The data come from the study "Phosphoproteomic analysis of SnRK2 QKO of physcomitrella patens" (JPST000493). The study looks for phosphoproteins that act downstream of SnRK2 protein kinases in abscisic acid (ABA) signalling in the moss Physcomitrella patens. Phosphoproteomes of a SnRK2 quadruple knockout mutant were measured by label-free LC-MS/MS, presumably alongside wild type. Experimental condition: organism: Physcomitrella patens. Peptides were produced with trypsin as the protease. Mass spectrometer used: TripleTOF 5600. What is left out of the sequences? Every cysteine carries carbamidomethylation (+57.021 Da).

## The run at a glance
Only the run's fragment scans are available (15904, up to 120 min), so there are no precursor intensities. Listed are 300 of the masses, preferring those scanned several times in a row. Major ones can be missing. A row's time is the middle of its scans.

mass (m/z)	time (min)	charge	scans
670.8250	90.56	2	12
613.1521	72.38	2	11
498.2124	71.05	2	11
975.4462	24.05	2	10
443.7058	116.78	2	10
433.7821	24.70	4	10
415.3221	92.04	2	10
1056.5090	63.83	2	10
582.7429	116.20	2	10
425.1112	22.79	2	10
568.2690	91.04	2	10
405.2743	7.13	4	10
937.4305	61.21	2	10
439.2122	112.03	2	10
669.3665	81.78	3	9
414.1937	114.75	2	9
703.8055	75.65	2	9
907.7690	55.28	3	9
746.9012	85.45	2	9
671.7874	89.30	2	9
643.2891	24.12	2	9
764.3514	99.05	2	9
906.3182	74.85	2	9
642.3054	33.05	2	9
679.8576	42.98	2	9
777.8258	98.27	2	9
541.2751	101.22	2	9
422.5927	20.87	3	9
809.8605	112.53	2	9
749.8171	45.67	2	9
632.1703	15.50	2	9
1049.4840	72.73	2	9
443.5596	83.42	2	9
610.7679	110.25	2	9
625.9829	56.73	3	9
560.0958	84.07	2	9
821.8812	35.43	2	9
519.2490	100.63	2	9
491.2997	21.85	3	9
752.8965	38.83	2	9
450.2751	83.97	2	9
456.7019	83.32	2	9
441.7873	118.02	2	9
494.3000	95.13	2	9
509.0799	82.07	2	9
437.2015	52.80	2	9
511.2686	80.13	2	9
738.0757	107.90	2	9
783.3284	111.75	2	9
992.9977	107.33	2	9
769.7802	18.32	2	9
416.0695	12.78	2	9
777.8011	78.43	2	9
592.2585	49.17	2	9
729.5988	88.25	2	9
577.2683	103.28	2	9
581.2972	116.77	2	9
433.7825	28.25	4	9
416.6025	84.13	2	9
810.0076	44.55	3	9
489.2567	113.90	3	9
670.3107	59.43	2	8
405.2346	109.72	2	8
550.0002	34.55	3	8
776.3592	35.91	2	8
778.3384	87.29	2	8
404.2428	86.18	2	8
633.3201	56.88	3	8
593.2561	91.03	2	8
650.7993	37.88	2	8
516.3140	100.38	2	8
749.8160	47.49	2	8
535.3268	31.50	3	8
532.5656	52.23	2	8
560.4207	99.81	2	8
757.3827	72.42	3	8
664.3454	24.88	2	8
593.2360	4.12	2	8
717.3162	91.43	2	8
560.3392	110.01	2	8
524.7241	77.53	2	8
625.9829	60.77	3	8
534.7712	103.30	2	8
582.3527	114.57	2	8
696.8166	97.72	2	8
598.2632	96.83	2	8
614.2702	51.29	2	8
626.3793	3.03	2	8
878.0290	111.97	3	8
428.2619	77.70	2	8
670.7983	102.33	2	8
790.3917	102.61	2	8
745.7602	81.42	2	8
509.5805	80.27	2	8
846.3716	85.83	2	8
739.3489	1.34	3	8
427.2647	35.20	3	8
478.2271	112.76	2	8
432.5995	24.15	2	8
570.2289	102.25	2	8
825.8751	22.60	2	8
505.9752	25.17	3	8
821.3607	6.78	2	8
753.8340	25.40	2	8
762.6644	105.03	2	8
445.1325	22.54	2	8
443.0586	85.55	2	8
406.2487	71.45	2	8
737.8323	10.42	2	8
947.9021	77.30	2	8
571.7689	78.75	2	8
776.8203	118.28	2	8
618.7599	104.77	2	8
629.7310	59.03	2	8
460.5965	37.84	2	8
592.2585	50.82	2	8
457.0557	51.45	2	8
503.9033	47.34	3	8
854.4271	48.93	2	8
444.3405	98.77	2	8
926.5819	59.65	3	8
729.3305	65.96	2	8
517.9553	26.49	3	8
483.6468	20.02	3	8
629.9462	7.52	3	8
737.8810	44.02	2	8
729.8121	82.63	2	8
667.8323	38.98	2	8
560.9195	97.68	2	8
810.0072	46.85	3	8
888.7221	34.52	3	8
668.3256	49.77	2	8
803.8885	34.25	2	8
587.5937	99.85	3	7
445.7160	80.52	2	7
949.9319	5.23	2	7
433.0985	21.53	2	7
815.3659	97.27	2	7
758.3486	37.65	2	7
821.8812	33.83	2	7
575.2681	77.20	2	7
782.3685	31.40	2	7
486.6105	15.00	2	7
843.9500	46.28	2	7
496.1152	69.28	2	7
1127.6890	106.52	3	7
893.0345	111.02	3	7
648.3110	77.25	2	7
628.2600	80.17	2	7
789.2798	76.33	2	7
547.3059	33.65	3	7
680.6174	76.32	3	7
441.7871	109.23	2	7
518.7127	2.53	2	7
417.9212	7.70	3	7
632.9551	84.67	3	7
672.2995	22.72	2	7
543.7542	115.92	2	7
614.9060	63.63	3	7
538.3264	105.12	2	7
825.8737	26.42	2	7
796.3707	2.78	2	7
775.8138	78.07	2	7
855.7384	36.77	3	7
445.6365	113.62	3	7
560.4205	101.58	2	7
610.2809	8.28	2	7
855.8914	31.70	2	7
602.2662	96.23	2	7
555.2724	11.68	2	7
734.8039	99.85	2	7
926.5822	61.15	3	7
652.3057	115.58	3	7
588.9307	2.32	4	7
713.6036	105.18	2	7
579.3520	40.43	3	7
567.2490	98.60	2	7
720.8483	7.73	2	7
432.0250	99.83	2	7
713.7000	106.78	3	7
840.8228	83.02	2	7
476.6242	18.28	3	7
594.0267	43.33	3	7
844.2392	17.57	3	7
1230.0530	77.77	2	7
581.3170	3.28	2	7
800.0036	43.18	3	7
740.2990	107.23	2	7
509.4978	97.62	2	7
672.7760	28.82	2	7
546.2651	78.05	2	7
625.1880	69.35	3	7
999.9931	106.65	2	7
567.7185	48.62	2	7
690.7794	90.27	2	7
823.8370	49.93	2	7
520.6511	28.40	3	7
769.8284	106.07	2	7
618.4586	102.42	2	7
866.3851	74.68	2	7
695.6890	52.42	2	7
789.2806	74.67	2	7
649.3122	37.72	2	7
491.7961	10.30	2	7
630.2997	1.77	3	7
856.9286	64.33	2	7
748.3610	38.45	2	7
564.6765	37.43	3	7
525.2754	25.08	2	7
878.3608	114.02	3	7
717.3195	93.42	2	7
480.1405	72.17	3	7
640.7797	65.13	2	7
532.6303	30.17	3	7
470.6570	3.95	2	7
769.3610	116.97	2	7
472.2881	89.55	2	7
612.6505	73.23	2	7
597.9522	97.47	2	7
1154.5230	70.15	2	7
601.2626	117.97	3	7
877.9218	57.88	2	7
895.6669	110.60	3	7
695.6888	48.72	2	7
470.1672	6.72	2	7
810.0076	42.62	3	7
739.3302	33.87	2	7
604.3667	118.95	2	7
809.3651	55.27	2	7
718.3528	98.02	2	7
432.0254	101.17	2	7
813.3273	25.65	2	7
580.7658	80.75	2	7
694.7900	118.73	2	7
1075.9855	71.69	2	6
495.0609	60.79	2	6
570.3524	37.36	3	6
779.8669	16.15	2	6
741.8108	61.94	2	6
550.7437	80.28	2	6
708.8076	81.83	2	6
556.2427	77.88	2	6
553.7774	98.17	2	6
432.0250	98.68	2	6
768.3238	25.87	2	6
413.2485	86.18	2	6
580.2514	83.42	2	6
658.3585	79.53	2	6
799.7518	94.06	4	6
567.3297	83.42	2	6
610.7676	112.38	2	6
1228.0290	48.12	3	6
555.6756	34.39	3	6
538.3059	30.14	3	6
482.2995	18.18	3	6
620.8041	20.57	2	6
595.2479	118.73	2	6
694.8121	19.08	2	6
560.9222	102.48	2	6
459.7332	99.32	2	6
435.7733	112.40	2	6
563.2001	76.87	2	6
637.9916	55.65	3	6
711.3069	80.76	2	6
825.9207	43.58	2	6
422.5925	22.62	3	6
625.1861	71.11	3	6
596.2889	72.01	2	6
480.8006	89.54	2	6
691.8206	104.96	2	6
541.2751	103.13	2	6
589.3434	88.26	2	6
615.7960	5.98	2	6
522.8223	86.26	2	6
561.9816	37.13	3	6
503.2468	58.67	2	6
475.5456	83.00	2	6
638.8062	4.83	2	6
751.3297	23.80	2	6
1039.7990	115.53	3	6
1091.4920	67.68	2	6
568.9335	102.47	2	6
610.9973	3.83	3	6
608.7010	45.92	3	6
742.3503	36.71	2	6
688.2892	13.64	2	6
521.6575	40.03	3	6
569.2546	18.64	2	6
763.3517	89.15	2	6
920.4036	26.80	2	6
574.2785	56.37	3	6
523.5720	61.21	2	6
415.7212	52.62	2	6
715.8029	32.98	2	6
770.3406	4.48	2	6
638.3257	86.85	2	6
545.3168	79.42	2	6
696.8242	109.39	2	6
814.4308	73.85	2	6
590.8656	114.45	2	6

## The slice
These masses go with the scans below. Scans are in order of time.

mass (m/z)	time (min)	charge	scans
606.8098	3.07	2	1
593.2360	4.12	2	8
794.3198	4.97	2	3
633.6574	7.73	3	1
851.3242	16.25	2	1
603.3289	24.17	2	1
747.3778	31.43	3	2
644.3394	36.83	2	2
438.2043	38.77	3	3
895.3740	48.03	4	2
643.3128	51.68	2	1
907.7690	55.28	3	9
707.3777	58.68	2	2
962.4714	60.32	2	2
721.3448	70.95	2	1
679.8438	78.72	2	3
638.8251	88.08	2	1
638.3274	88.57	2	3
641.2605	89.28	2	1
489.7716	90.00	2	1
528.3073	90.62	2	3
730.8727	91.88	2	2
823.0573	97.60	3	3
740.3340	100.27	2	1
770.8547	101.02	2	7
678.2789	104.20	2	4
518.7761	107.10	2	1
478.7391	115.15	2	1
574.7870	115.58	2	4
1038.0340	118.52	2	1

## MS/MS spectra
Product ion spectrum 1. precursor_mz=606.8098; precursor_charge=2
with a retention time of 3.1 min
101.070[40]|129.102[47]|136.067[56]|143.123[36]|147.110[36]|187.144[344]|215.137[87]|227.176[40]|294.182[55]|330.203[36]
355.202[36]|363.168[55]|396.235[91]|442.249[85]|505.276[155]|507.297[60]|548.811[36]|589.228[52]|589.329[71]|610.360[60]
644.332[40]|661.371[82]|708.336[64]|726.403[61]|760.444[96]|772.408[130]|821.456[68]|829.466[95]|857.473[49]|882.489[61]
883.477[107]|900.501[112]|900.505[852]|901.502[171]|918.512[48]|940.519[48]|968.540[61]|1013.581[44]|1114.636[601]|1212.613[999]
Peaks accounted for: y1 = 147.11, y2 = 294.18, y4 = 505.28, y5 = 661.37, y6 = 760.44, b2 = 215.14, b6 = 708.34, y1-H2O = 129.10, y7-H3PO4 = 829.47, y8-H3PO4 = 900.51, y9-H3PO4 = 1013.58, y9-H3PO4++ = 507.30, b4-H3PO4 = 355.20, b6-H3PO4 = 610.36, b8-H3PO4 = 821.46, b9-H3PO4 = 968.54, a2 = 187.14, precursor = 1212.61, y8-H3PO4 13C = 901.50
Leading candidate: TLAS(+79.97)VRPNFK (prob. 98%)

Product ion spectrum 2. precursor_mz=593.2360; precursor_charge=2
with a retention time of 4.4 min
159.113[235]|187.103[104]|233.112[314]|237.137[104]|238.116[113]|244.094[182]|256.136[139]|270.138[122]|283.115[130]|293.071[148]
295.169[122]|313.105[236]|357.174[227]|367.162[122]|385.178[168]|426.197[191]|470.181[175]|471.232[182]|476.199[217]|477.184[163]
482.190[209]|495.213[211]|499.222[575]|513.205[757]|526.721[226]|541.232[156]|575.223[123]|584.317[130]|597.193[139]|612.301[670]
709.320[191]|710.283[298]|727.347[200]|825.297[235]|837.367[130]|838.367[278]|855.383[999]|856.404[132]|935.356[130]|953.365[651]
Peaks accounted for: y2 = 233.11, y4 = 476.20, b5 = 597.19, b6 = 710.28, b7 = 825.30, b8 = 953.37, b4-H3PO4 = 385.18, b5-H3PO4 = 499.22, b6-H3PO4 = 612.30, b8-H3PO4 = 855.38, b8-H2O = 935.36, a2 = 159.11, EN internal = 244.09
Leading candidate: SVS(+79.97)ENLDQVD (prob. 70%) / S(+79.97)VSENLDQVD (prob. 25%)

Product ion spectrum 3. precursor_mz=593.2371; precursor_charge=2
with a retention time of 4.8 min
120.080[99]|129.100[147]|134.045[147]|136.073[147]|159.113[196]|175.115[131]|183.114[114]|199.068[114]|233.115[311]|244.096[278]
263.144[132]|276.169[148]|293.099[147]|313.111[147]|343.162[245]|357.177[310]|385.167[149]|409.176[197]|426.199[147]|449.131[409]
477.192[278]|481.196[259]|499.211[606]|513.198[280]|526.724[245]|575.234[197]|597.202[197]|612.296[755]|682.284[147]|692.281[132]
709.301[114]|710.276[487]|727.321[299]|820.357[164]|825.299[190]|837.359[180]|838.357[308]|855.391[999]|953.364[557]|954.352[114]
Peaks accounted for: y1 = 134.05, y2 = 233.12, b5 = 597.20, b6 = 710.28, b7 = 825.30, b8 = 953.36, y3-H2O = 343.16, b4-H3PO4 = 385.17, b5-H3PO4 = 499.21, b6-H3PO4 = 612.30, b7-H3PO4 = 727.32, b8-H3PO4 = 855.39, a6 = 682.28, ENL internal = 357.18
Leading candidate: S(+79.97)VSENLDQVD (prob. 75%) / SVS(+79.97)ENLDQVD (prob. 25%)

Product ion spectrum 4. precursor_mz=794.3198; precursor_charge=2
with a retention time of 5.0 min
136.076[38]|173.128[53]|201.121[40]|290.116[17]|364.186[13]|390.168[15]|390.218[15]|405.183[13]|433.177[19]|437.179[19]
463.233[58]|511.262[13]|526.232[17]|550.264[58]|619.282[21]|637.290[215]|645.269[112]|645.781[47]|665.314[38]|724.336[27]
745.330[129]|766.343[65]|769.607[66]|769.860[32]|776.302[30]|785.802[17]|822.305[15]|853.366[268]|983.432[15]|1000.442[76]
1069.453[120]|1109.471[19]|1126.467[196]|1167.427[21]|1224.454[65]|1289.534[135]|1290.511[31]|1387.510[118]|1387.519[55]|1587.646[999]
Peaks accounted for: y5 = 463.23, y6 = 550.26, y7 = 637.29, y8 = 766.34, y9 = 853.37, y10 = 1000.44, y11 = 1167.43, y12 = 1224.45, y13 = 1387.52, b2 = 201.12, b3 = 364.19, b7 = 822.31, y7-H2O = 619.28, y11-H3PO4 = 1069.45, y12-H3PO4 = 1126.47, y13-H3PO4 = 1289.53, y13-H3PO4++ = 645.27, b7-H3PO4 = 724.34, a2 = 173.13, precursor-H3PO4++ = 745.33, precursor-NH3++ = 785.80, immonium Y = 136.08
Leading candidate: SIYGS(+79.97)FSESSGGSSR (prob. 99%)

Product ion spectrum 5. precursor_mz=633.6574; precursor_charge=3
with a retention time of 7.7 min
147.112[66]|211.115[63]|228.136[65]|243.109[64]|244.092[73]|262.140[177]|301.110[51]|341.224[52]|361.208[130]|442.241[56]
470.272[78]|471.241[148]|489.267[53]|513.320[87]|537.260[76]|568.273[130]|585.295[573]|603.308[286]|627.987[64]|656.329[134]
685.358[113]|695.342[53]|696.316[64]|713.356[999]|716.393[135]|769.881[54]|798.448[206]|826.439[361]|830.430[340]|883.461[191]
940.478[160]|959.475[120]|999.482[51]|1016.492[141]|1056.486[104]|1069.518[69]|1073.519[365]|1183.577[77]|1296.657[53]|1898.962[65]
Peaks accounted for: y1 = 147.11, y2 = 262.14, y3 = 361.21, y4 = 489.27, y5 = 603.31, y6 = 716.39, y7 = 830.43, y8 = 959.48, y9 = 1016.49, y10 = 1073.52, y10++ = 537.26, b3 = 341.22, b4 = 470.27, b5 = 585.30, b6 = 656.33, b7 = 713.36, b8 = 826.44, b9 = 883.46, b9++ = 442.24, b10 = 940.48, b11 = 1069.52, b12 = 1183.58, b13 = 1296.66, b15++ = 769.88, y8-H2O++ = 471.24, y9-NH3 = 999.48, y10-NH3 = 1056.49, b5-NH3 = 568.27, b7-H2O = 695.34, a7 = 685.36, a8 = 798.45, precursor-NH3+++ = 627.99, precursor = 1898.96, NL internal = 228.14, NQ internal = 243.11, EN internal = 244.09
Leading candidate: RALEDAGLGGENLNQVDK (prob. 99%)

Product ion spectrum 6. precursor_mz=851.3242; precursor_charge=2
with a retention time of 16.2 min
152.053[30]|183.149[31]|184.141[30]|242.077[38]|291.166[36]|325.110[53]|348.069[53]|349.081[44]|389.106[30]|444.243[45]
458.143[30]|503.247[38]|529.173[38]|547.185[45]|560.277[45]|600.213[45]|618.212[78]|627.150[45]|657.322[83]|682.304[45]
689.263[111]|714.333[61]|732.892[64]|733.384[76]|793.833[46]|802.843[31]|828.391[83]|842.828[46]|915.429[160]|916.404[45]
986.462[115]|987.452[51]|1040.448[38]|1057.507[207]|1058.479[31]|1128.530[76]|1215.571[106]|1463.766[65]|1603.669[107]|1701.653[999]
Peaks accounted for: y3 = 291.17, y5 = 503.25, y6 = 560.28, y7 = 657.32, y8 = 714.33, y9 = 828.39, y10 = 915.43, y11 = 986.46, y12 = 1057.51, y13 = 1128.53, y14 = 1215.57, y12-NH3 = 1040.45, b3-H3PO4 = 242.08, b4-H3PO4 = 389.11, b6-H3PO4 = 547.19, b6-H2O = 627.15, b7-H3PO4 = 618.21, b8-H3PO4 = 689.26, precursor-NH3++ = 842.83, precursor = 1701.65
Leading candidate: S(+79.97)GDM(+15.99)SAAASNGPGPDSGK (prob. 99%)

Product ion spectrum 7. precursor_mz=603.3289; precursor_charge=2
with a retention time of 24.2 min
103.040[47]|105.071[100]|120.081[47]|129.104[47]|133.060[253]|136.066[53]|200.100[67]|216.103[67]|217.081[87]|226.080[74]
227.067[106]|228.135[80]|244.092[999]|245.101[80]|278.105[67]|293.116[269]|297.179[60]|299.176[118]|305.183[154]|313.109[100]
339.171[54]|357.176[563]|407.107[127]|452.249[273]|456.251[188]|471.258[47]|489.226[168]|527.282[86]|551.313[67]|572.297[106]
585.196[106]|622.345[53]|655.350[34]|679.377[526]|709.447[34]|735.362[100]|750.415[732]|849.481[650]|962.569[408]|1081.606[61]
Peaks accounted for: y3 = 305.18, y4 = 452.25, y5 = 551.31, y6 = 622.35, y7 = 679.38, y8 = 750.42, y9 = 849.48, y10 = 962.57, b2 = 244.09, b3 = 357.18, b4 = 456.25, b5 = 527.28, b7 = 655.35, y1-H2O = 129.10, b2-H2O = 226.08, b2-NH3 = 227.07, b3-H2O = 339.17, VAG internal = 228.14, immonium F = 120.08
Leading candidate: DQIVAGAVFTGK (prob. 99%)

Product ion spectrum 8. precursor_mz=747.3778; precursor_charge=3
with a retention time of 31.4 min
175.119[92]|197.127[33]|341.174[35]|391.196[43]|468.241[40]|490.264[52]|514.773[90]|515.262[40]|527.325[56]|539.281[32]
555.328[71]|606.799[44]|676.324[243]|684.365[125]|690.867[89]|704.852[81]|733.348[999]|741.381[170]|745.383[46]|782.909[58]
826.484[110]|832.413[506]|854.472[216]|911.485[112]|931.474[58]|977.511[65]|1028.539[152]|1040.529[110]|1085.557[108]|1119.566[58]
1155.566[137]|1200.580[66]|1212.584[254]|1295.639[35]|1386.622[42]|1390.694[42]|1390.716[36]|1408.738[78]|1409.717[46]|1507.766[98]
Peaks accounted for: y1 = 175.12, y3 = 391.20, y4 = 490.26, y6 = 676.32, y7 = 733.35, y8 = 832.41, y9 = 931.47, y10 = 1028.54, y10++ = 514.77, y11 = 1085.56, y12 = 1200.58, y14 = 1386.62, b5 = 555.33, b6 = 684.37, b7 = 741.38, b8 = 854.47, b9 = 911.49, b10 = 1040.53, b11 = 1155.57, b12 = 1212.58, b12++ = 606.80, b14++ = 704.85, b15 = 1507.77, b16++ = 782.91, b14-H2O = 1390.69, b15-H2O++ = 745.38, PV internal = 197.13, PVVGGE internal = 539.28
Leading candidate: IRDAVEGLGEDGPVVGGEVTDR (prob. 99%)

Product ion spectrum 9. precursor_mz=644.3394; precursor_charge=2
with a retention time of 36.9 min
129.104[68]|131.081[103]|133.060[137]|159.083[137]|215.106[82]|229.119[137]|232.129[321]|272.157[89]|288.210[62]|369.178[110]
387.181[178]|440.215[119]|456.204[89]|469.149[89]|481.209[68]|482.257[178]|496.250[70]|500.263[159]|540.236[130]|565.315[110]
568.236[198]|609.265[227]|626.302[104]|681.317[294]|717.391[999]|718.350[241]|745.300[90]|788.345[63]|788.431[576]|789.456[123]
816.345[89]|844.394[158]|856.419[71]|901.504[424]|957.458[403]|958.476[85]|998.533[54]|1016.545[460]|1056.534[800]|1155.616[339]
Peaks accounted for: y1 = 133.06, y2 = 232.13, b5 = 568.24, b6 = 681.32, b7 = 844.39, b8 = 957.46, b9 = 1056.53, b10 = 1155.62, y2-NH3 = 215.11
Leading candidate: VTDDHIYLVVN (prob. 90%)

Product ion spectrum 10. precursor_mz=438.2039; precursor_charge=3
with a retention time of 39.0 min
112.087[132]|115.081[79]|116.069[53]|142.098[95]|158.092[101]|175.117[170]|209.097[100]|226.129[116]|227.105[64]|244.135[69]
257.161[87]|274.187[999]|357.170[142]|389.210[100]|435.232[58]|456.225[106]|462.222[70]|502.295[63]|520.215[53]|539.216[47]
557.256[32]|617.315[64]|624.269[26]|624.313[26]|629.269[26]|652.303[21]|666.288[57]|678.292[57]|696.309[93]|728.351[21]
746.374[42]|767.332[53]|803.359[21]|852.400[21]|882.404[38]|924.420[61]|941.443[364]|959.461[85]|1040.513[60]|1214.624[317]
Peaks accounted for: y1 = 175.12, y2 = 274.19, y3 = 389.21, y4 = 502.30, y5 = 617.32, y6 = 746.37, b8++ = 520.22, y1-NH3 = 158.09, y2-NH3 = 257.16, y6-H2O = 728.35, b2-H3PO4 = 226.13, b6-H3PO4++ = 357.17, b8-H3PO4 = 941.44, b9-H3PO4 = 1040.51, immonium R-NH3 = 112.09
Leading candidate: RS(+79.97)SREDLDVR (prob. 60%) / RSS(+79.97)REDLDVR (prob. 35%)

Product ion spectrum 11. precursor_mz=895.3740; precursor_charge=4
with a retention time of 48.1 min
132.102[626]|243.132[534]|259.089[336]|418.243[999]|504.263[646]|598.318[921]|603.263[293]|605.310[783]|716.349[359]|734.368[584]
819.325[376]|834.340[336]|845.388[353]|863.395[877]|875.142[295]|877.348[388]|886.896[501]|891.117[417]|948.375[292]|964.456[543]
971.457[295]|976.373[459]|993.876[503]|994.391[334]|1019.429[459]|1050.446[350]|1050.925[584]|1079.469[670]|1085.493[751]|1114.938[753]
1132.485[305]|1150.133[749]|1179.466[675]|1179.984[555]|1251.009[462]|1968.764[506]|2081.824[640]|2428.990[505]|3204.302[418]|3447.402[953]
Peaks accounted for: y1 = 132.10, y4 = 504.26, y5 = 605.31, y6 = 734.37, y7 = 863.40, y8 = 964.46, y9 = 1079.47, b17++ = 993.88, b18++ = 1050.45, b19++ = 1114.94, b20++ = 1179.47, b21 = 2428.99, b30 = 3447.40, y2-H2O = 243.13, y6-H2O = 716.35, y7-H2O = 845.39, y10-H2O = 1132.49, b17-H2O = 1968.76, b18-H2O = 2081.82, precursor-NH3++++ = 891.12
Leading candidate: ESGEYDHNEELDHSDQTLEEAADTEETKDEL (prob. 90%)

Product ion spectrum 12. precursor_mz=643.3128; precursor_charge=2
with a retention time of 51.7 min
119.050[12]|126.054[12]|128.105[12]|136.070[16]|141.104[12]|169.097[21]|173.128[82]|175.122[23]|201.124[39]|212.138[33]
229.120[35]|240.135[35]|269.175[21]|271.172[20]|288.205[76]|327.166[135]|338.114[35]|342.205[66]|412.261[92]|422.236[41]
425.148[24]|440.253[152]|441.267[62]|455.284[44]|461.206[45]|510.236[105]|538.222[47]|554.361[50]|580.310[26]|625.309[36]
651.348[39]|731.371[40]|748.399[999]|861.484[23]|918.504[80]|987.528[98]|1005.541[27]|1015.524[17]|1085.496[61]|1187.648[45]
Peaks accounted for: y1 = 175.12, y2 = 288.21, y4 = 580.31, y5 = 651.35, y6 = 748.40, y7 = 861.48, y8 = 918.50, y9 = 1085.50, b2 = 201.12, b4 = 425.15, b5 = 538.22, y6-NH3 = 731.37, y7-H2O++ = 422.24, y9-H3PO4 = 987.53, b4-H3PO4 = 327.17, b5-H3PO4 = 440.25, a2 = 173.13, a5 = 510.24, PA-CO internal = 141.10, PA internal = 169.10, IS(+79.97)G internal = 338.11, PAYE internal = 461.21
Leading candidate: SIS(+79.97)GLPAYEIR (prob. 95%)

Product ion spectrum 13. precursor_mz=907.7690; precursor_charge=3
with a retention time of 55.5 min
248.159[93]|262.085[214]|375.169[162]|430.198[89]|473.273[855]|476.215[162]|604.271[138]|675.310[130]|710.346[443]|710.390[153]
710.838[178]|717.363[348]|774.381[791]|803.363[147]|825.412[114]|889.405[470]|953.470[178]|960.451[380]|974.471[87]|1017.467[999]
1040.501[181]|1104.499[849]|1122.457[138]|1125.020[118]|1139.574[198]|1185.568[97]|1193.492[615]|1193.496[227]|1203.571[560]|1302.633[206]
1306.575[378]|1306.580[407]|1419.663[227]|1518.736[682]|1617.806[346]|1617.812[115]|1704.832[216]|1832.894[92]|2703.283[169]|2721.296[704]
Peaks accounted for: y2 = 248.16, y4 = 473.27, y6 = 717.36, y7 = 774.38, y8 = 889.41, y9 = 960.45, y10 = 1017.47, y11 = 1104.50, y12 = 1203.57, y13 = 1302.63, b11 = 1122.46, b12 = 1193.49, b13 = 1306.58, b14 = 1419.66, b15 = 1518.74, b16 = 1617.81, b17 = 1704.83, b19 = 1832.89, y8-CH4SO = 825.41, y10-CH4SO = 953.47, y11-CH4SO = 1040.50, y12-CH4SO = 1139.57, y12-H2O = 1185.57, precursor = 2721.30
Leading candidate: NMITGAAQM(+31.99)DGAILVVSGADGPM(+15.99)PQTK (prob. 55%) / NM(+31.99)ITGAAQMDGAILVVSGADGPM(+15.99)PQTK (prob. 30%) / none of these (prob. 15%)

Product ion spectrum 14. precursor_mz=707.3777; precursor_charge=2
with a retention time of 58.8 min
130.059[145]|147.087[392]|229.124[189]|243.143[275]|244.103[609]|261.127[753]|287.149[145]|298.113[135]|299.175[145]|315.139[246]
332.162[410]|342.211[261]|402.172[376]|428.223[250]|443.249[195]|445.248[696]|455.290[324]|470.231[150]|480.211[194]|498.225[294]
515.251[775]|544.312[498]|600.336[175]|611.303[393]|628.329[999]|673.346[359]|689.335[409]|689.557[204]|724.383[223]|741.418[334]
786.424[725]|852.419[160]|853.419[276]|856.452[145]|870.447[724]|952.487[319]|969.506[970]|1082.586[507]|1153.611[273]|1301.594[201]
Peaks accounted for: y3 = 332.16, y4 = 445.25, y5 = 544.31, y6 = 673.35, y7 = 786.42, b5 = 515.25, b6 = 628.33, b7 = 741.42, b8 = 870.45, b9 = 969.51, b5-NH3 = 498.23, b6-NH3 = 611.30, b7-NH3 = 724.38, b8-NH3 = 853.42, b9-NH3 = 952.49, a6 = 600.34, TDLI internal = 443.25, DLIL internal = 455.29
Leading candidate: NATDLILEVLANQ (prob. 90%)

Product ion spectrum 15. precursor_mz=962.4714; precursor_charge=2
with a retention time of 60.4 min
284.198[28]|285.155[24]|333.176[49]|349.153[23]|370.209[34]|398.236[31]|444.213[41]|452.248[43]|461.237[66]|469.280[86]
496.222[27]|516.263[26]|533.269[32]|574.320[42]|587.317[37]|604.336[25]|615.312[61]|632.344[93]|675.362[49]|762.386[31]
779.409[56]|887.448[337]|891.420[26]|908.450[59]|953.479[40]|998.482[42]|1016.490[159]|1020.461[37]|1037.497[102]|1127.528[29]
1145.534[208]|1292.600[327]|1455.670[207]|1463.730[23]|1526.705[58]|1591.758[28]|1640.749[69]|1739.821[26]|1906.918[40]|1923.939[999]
Peaks accounted for: y3 = 333.18, y4 = 461.24, y5 = 574.32, y6 = 675.36, y8 = 887.45, y9 = 1016.49, y10 = 1145.53, y11 = 1292.60, y12 = 1455.67, y13 = 1526.71, y14 = 1640.75, y15 = 1739.82, b3 = 284.20, b4 = 398.24, b5 = 469.28, b6 = 632.34, b7 = 779.41, b8 = 908.45, b9 = 1037.50, b13 = 1463.73, b14 = 1591.76, y4-NH3 = 444.21, y9-H2O = 998.48, y10-H2O = 1127.53, b5-NH3 = 452.25, b6-NH3 = 615.31, b7-NH3 = 762.39, b8-NH3 = 891.42, b9-NH3 = 1020.46, precursor-H2O++ = 953.48, precursor = 1923.94, VNA internal = 285.16, NAY internal = 349.15, NAYF internal = 496.22
Leading candidate: ALVNAYFEEPDTIQGEK (prob. 99%)

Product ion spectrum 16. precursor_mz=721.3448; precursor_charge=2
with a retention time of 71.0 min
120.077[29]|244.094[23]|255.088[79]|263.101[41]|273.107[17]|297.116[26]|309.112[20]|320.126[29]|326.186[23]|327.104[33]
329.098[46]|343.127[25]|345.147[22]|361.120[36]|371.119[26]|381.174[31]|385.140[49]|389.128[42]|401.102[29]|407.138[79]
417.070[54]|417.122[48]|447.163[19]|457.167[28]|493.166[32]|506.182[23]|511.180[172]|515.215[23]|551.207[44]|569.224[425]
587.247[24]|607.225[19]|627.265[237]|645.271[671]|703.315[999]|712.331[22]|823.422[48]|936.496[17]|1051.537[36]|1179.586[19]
Peaks accounted for: y3 = 381.17, y7 = 823.42, y8 = 936.50, y9 = 1051.54, y11 = 1179.59, b2 = 263.10, b3 = 320.13, b5 = 506.18, precursor-H2O++ = 712.33, immonium F = 120.08
Leading candidate: FDGADLTEVIM(+15.99)SK (prob. 90%)

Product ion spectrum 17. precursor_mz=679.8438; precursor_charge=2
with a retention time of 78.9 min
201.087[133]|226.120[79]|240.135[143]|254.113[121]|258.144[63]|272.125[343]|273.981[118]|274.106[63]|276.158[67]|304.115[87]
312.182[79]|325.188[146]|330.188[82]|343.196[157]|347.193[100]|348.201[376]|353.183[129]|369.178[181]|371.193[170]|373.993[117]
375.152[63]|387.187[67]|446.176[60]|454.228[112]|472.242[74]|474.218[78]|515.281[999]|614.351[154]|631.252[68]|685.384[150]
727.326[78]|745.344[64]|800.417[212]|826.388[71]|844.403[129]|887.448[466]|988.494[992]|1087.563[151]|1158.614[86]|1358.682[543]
Peaks accounted for: y2 = 276.16, y3 = 347.19, y5 = 515.28, y6 = 614.35, y7 = 685.38, y7++ = 343.20, y8 = 800.42, y9 = 887.45, y10 = 988.49, y11 = 1087.56, y12 = 1158.61, b2 = 201.09, b3 = 272.13, b4 = 371.19, b5 = 472.24, b8 = 745.34, b9 = 844.40, y2-H2O = 258.14, b3-H2O = 254.11, b4-H2O = 353.18, b5-H2O = 454.23, b8-H2O = 727.33, b9-H2O = 826.39, precursor = 1358.68, PAA internal = 240.14, SDA internal = 274.11, TSD internal = 304.12, PAAE internal = 369.18, TSDA internal = 375.15
Leading candidate: EAAVTSDAVPAAEK (prob. 99%)

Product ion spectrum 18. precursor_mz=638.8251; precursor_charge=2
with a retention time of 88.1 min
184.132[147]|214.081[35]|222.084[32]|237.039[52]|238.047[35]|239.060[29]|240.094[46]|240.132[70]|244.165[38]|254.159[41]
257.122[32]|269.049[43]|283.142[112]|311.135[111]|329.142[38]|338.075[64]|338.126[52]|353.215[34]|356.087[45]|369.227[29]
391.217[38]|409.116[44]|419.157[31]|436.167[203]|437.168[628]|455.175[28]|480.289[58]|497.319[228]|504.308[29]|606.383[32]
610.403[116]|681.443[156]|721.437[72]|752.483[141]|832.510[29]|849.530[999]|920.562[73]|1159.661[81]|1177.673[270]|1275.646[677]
Peaks accounted for: y2 = 244.17, y4 = 497.32, y5 = 610.40, y6 = 681.44, y7 = 752.48, y8 = 849.53, y9 = 920.56, y10++ = 504.31, b2 = 269.05, b3 = 356.09, y4-NH3 = 480.29, y8-NH3 = 832.51, b3-H2O = 338.08, b4-H3PO4 = 329.14, b4-H2O = 409.12, precursor = 1275.65, APA internal = 240.13, PR internal = 254.16
Leading candidate: S(+79.97)TSAPAALPRPK selected as M+1 (prob. 90%)

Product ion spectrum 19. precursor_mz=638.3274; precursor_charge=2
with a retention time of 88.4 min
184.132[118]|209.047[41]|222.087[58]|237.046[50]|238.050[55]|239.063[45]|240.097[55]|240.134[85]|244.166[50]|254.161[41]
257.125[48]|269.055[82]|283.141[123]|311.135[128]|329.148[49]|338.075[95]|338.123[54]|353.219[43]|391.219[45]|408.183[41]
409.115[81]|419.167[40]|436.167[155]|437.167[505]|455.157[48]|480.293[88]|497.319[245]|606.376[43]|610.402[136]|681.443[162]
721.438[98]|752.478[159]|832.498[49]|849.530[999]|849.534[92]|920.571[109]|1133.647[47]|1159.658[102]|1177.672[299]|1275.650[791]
Peaks accounted for: y2 = 244.17, y4 = 497.32, y5 = 610.40, y6 = 681.44, y7 = 752.48, y8 = 849.53, y9 = 920.57, b2 = 269.06, y4-NH3 = 480.29, y8-NH3 = 832.50, b3-H2O = 338.08, b4-H3PO4 = 329.15, b4-H2O = 409.12, precursor = 1275.65, APA internal = 240.13, PR internal = 254.16, PAAL internal = 353.22, PAALPR internal = 606.38
Leading candidate: S(+79.97)TSAPAALPRPK (prob. 90%)

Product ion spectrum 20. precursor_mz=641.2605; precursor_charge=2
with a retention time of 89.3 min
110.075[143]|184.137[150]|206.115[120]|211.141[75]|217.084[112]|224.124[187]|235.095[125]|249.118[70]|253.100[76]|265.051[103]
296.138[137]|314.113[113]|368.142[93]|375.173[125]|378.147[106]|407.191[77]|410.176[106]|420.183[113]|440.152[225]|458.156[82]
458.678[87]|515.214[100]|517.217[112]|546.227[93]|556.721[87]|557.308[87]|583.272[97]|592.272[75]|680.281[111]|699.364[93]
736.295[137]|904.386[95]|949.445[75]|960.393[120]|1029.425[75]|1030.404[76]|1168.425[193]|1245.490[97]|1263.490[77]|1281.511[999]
Peaks accounted for: y2 = 235.10, y6 = 736.30, y8 = 904.39, y10 = 1168.43, b2 = 211.14, b3 = 378.15, b5 = 546.23, b8 = 960.39, y2-H2O = 217.08, b7-H3PO4 = 699.36, b9-H3PO4 = 949.45, b9-H2O = 1029.43, b9-NH3 = 1030.40, b9-H2O++ = 515.21, precursor-H3PO4++ = 592.27, precursor = 1281.51
Leading candidate: IPS(+79.97)PAHNYSTD (prob. 99%)

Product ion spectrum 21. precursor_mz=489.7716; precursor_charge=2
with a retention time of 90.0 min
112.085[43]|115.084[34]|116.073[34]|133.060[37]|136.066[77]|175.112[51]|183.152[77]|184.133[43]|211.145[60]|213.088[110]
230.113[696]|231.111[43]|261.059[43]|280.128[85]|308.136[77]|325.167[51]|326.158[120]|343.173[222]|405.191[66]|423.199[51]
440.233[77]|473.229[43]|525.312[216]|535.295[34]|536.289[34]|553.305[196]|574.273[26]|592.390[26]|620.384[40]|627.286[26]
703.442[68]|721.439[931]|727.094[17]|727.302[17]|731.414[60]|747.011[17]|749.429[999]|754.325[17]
Peaks accounted for: y1 = 133.06, y2 = 230.11, b3 = 343.17, b4 = 440.23, b5 = 553.31, b7 = 749.43, y2-NH3 = 213.09, b3-H2O = 325.17, b4-NH3 = 423.20, b5-H2O = 535.30, b5-NH3 = 536.29, b7-H2O = 731.41, a5 = 525.31, a7 = 721.44, PI internal = 211.15
Leading candidate: EGRPIPVPN (prob. 99%)

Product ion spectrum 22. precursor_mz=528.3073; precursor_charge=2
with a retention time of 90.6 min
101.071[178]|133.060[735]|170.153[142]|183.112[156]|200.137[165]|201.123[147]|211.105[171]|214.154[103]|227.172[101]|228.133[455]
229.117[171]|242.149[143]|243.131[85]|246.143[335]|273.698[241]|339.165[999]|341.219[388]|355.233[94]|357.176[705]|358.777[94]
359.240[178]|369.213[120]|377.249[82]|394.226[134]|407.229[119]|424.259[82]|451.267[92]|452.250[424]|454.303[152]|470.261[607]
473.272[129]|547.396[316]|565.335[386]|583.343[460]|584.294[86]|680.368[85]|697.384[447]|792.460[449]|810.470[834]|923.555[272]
Peaks accounted for: y1 = 133.06, y2 = 246.14, y4 = 473.27, b2 = 229.12, b3 = 357.18, b4 = 470.26, b5 = 583.34, b6 = 697.38, b7 = 810.47, b8 = 923.56, y2-H2O = 228.13, y3-H2O = 341.22, b2-H2O = 211.11, b3-H2O = 339.17, b4-H2O = 452.25, b5-H2O = 565.34, b7-H2O = 792.46, a2 = 201.12, QL-CO internal = 214.15, LI internal = 227.17, QL internal = 242.15, QLI internal = 355.23, VQLI internal = 454.30, immonium Q = 101.07
Leading candidate: EVQLINIIN (prob. 99%)

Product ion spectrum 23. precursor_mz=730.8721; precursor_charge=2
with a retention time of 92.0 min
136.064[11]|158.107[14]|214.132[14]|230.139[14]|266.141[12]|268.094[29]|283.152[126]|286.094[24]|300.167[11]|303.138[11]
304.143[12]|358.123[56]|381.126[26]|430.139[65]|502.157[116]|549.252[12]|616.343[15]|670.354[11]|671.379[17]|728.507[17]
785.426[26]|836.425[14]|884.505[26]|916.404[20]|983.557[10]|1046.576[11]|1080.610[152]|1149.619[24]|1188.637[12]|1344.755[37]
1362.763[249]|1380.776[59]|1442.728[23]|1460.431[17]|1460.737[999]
Peaks accounted for: y7 = 671.38, y8 = 785.43, y10 = 983.56, y11 = 1080.61, b2 = 214.13, b3 = 381.13, y3-NH3 = 300.17, y12-H3PO4 = 1149.62, b3-H3PO4 = 283.15, b9-H3PO4 = 836.43, b9-H2O = 916.40, b11-H3PO4 = 1046.58, b13-H3PO4 = 1188.64, precursor = 1460.74
Leading candidate: RGS(+79.97)PVVNGSPIAAR (prob. 99%)

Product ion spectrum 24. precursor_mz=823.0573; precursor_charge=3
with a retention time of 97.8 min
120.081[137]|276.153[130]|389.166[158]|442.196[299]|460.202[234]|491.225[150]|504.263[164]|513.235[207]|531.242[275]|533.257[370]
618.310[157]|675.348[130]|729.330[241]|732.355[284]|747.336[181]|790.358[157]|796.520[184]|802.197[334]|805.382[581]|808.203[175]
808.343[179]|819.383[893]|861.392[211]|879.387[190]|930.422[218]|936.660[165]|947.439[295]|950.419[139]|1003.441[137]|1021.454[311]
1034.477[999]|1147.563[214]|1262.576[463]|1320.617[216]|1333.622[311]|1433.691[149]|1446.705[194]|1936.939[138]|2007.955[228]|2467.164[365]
Peaks accounted for: y2 = 276.15, y4 = 504.26, y5 = 618.31, y6 = 732.36, y7 = 819.38, y8 = 947.44, y9 = 1034.48, y10 = 1147.56, y11 = 1262.58, y12 = 1333.62, y13 = 1446.71, y19 = 1936.94, y20 = 2007.96, b4 = 389.17, b5 = 460.20, b6 = 531.24, b9 = 808.34, b10 = 879.39, b11 = 950.42, b12 = 1021.45, b15 = 1320.62, b16 = 1433.69, y8-NH3 = 930.42, b5-H2O = 442.20, b6-H2O = 513.24, b12-H2O = 1003.44, precursor = 2467.16
Leading candidate: SAETAAGGYAAALADLSQSNNDLEK (prob. 99%)

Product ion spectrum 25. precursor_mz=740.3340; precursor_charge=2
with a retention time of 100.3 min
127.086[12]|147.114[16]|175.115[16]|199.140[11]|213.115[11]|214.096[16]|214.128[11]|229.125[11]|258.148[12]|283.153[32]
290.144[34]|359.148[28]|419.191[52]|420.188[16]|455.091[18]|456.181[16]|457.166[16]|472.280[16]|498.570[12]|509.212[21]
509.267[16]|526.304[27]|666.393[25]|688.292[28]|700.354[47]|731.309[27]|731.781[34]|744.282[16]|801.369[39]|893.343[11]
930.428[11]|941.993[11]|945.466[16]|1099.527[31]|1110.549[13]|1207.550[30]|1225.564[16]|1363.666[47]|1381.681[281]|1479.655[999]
Peaks accounted for: y1 = 175.12, y2 = 290.14, y3 = 419.19, y6 = 688.29, y7 = 801.37, y10 = 1099.53, b2 = 214.13, y12-H3PO4 = 1225.56, b3-H3PO4 = 283.15, b12-H3PO4 = 1207.55, precursor-H2O++ = 731.31, precursor = 1479.66
Leading candidate: RGS(+79.97)GIQLGPDEDR (prob. 90%)

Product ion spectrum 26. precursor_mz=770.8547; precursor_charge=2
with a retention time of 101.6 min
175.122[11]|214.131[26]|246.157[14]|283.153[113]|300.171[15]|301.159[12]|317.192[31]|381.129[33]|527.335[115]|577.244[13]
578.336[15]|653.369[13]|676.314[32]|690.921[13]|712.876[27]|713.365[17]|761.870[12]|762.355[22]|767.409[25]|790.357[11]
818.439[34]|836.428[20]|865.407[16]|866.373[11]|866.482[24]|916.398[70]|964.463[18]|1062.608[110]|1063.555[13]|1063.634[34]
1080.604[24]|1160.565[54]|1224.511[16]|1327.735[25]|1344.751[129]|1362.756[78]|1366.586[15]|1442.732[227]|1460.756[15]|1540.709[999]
Against scan 23, the neutral mass is about 79.97 Da heavier. The peaks in common include that scan's b2 and b3. Moved by the same mass: scan 23's y8 to 865.41, y11 to 1160.57.
Peaks accounted for: y1 = 175.12, y2 = 246.16, y3 = 317.19, y5 = 527.34, y8 = 865.41, y9 = 964.46, y11 = 1160.57, b2 = 214.13, b3 = 381.13, b5 = 577.24, b6 = 676.31, b7 = 790.36, b11 = 1224.51, b13 = 1366.59, y3-NH3 = 300.17, y7-H3PO4 = 653.37, y8-H3PO4 = 767.41, y9-H3PO4 = 866.48, y11-H3PO4 = 1062.61, b3-H3PO4 = 283.15, b6-H3PO4 = 578.34, b9-H3PO4 = 916.40, precursor-NH3++ = 762.36, precursor = 1540.71
Leading candidate: RGS(+79.97)PVVNGS(+79.97)PIAAR (prob. 99%)

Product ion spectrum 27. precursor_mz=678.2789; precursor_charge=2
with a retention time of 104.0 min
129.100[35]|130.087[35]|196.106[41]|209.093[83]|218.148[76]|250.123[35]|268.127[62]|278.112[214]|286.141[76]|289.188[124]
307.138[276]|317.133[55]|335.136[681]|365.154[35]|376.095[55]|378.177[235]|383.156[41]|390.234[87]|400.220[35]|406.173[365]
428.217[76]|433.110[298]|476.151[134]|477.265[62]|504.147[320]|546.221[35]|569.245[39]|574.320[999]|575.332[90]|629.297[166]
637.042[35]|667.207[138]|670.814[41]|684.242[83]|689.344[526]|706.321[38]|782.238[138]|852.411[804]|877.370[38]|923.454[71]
Peaks accounted for: y2 = 218.15, y3 = 289.19, y4 = 390.23, y5 = 477.27, y6 = 574.32, y7 = 689.34, y8 = 852.41, y9 = 923.45, b2 = 209.09, b3 = 376.10, b4 = 433.11, b5 = 504.15, b6 = 667.21, b7 = 782.24, y1-NH3 = 130.09, b3-H3PO4 = 278.11, b4-H3PO4 = 335.14, b5-H3PO4 = 406.17, b6-H3PO4 = 569.25, a5 = 476.15, precursor-H3PO4++ = 629.30, PST-H2O internal = 268.13, PST internal = 286.14, PSTAA internal = 428.22
Leading candidate: (-17.03)-QPS(+79.97)GAYDPSTAAK (prob. 99%)

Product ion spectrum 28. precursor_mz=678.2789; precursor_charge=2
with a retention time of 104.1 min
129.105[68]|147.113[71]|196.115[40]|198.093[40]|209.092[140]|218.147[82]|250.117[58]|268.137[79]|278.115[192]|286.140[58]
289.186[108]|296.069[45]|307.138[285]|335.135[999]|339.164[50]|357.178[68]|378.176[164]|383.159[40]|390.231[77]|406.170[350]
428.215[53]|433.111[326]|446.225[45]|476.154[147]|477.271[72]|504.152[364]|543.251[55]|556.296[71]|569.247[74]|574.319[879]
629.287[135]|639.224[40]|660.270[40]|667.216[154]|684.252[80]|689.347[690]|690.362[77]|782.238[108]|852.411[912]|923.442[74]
The same precursor as scan 27 and at about the same time. Recurring here: scan 27's y2, y3, y4, y5, y6, y7, y8 and y9.
Peaks accounted for: y1 = 147.11, y2 = 218.15, y3 = 289.19, y4 = 390.23, y5 = 477.27, y6 = 574.32, y7 = 689.35, y8 = 852.41, y9 = 923.44, b2 = 209.09, b4 = 433.11, b5 = 504.15, b6 = 667.22, b7 = 782.24, b3-H3PO4 = 278.12, b4-H3PO4 = 335.14, b5-H3PO4 = 406.17, a5 = 476.15, precursor-H3PO4++ = 629.29, PST internal = 286.14, PSTA internal = 357.18, PSTAA internal = 428.22
Leading candidate: (-17.03)-QPS(+79.97)GAYDPSTAAK (prob. 99%)

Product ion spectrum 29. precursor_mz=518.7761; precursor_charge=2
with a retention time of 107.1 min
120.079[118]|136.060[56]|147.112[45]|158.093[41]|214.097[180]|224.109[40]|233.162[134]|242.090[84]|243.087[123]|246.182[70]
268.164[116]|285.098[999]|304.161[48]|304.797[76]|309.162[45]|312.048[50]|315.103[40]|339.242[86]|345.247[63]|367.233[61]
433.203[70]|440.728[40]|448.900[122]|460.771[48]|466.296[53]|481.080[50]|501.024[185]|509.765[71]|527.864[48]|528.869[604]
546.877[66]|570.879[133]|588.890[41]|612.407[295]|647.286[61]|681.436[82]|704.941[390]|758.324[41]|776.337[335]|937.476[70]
Peaks accounted for: y1 = 147.11, y2 = 246.18, y3 = 345.25, y6 = 612.41, y8++ = 440.73, y9 = 937.48, y7-H3PO4 = 681.44, precursor-H2O++ = 509.77
Leading candidate: VGTS(+79.97)PGLVVK (prob. 90%)

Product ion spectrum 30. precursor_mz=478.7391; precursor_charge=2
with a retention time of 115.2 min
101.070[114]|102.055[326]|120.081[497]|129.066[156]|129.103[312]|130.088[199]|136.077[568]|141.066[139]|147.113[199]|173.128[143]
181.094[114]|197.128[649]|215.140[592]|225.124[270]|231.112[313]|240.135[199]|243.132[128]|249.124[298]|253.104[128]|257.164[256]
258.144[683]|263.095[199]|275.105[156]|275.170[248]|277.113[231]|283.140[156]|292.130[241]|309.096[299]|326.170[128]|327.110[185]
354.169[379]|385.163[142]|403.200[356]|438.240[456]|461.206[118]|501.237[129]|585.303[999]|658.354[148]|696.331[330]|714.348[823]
Peaks accounted for: y1 = 147.11, y2 = 275.17, y3 = 438.24, y4 = 585.30, y5 = 714.35, b2 = 243.13, y1-H2O = 129.10, y1-NH3 = 130.09, y2-NH3 = 258.14, y5-H2O = 696.33, b2-H2O = 225.12, b3-H2O = 354.17, b4-H2O = 501.24, a1 = 102.06, a2 = 215.14, YQ internal = 292.13, immonium Q = 101.07, immonium F = 120.08, immonium Y = 136.08
Leading candidate: ELEFYQK (prob. 99%)

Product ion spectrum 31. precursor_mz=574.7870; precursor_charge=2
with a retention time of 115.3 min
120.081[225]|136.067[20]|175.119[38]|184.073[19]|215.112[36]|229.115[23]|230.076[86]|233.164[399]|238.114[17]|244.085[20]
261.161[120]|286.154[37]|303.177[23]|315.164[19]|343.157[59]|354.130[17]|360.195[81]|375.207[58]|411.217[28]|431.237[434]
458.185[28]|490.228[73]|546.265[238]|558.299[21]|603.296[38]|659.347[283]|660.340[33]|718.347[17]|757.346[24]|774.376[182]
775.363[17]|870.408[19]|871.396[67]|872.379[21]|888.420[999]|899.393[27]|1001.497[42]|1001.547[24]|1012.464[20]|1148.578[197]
Peaks accounted for: y1 = 175.12, y3 = 303.18, y4 = 360.20, y5 = 431.24, y6 = 546.27, y7 = 659.35, y8 = 774.38, y9 = 888.42, y10 = 1001.50, b2 = 261.16, b3 = 375.21, b4 = 490.23, b6 = 718.35, y2-NH3 = 215.11, y3-NH3 = 286.15, y8-NH3 = 757.35, y9-H2O = 870.41, y9-NH3 = 871.40, a2 = 233.16, precursor = 1148.58, ND internal = 230.08, immonium F = 120.08
Leading candidate: FINDLDAGAGR (prob. 99%)

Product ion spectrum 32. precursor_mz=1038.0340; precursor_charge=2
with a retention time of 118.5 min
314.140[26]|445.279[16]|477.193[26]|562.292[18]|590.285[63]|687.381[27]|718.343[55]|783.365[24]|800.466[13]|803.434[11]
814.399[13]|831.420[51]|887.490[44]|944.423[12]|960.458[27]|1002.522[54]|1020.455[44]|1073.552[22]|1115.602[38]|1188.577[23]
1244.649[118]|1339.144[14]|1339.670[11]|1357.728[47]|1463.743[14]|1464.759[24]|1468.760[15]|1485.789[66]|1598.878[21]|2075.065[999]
Peaks accounted for: y4 = 445.28, y6 = 687.38, y7 = 800.47, y8 = 887.49, y9 = 1002.52, y10 = 1115.60, y11 = 1244.65, y12 = 1357.73, y13 = 1485.79, y14 = 1598.88, b3 = 314.14, b4 = 477.19, b5 = 590.29, b6 = 718.34, b7 = 831.42, b8 = 960.46, b9 = 1073.55, b10 = 1188.58, y13-NH3 = 1468.76, b7-NH3 = 814.40, a7 = 803.43, precursor = 2075.07
Leading candidate: SPEYLQIELDSLNQNLAK (prob. 99%)

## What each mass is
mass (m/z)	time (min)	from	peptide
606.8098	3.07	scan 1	TLAS(+79.97)VRPNFK
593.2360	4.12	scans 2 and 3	S(+79.97)VSENLDQVD (site uncertain)
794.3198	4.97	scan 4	SIYGS(+79.97)FSESSGGSSR
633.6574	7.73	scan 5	RALEDAGLGGENLNQVDK
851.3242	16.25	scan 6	S(+79.97)GDM(+15.99)SAAASNGPGPDSGK
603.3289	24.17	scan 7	DQIVAGAVFTGK
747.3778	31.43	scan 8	IRDAVEGLGEDGPVVGGEVTDR
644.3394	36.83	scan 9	VTDDHIYLVVN
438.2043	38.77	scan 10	RS(+79.97)SREDLDVR (site uncertain)
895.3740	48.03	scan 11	ESGEYDHNEELDHSDQTLEEAADTEETKDEL
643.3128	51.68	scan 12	SIS(+79.97)GLPAYEIR
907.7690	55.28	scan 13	NMITGAAQM(+31.99)DGAILVVSGADGPM(+15.99)PQTK (site uncertain)
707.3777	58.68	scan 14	NATDLILEVLANQ
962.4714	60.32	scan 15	ALVNAYFEEPDTIQGEK
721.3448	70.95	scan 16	FDGADLTEVIM(+15.99)SK
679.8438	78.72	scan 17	EAAVTSDAVPAAEK
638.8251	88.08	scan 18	S(+79.97)TSAPAALPRPK selected as M+1
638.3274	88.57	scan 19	S(+79.97)TSAPAALPRPK
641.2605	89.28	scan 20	IPS(+79.97)PAHNYSTD
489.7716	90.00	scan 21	EGRPIPVPN
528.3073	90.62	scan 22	EVQLINIIN
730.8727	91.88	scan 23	RGS(+79.97)PVVNGSPIAAR
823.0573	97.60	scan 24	SAETAAGGYAAALADLSQSNNDLEK
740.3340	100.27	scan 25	RGS(+79.97)GIQLGPDEDR
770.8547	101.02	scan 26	RGS(+79.97)PVVNGS(+79.97)PIAAR
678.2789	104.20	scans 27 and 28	(-17.03)-QPS(+79.97)GAYDPSTAAK
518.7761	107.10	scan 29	VGTS(+79.97)PGLVVK
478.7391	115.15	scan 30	ELEFYQK
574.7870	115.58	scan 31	FINDLDAGAGR
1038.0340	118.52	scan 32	SPEYLQIELDSLNQNLAK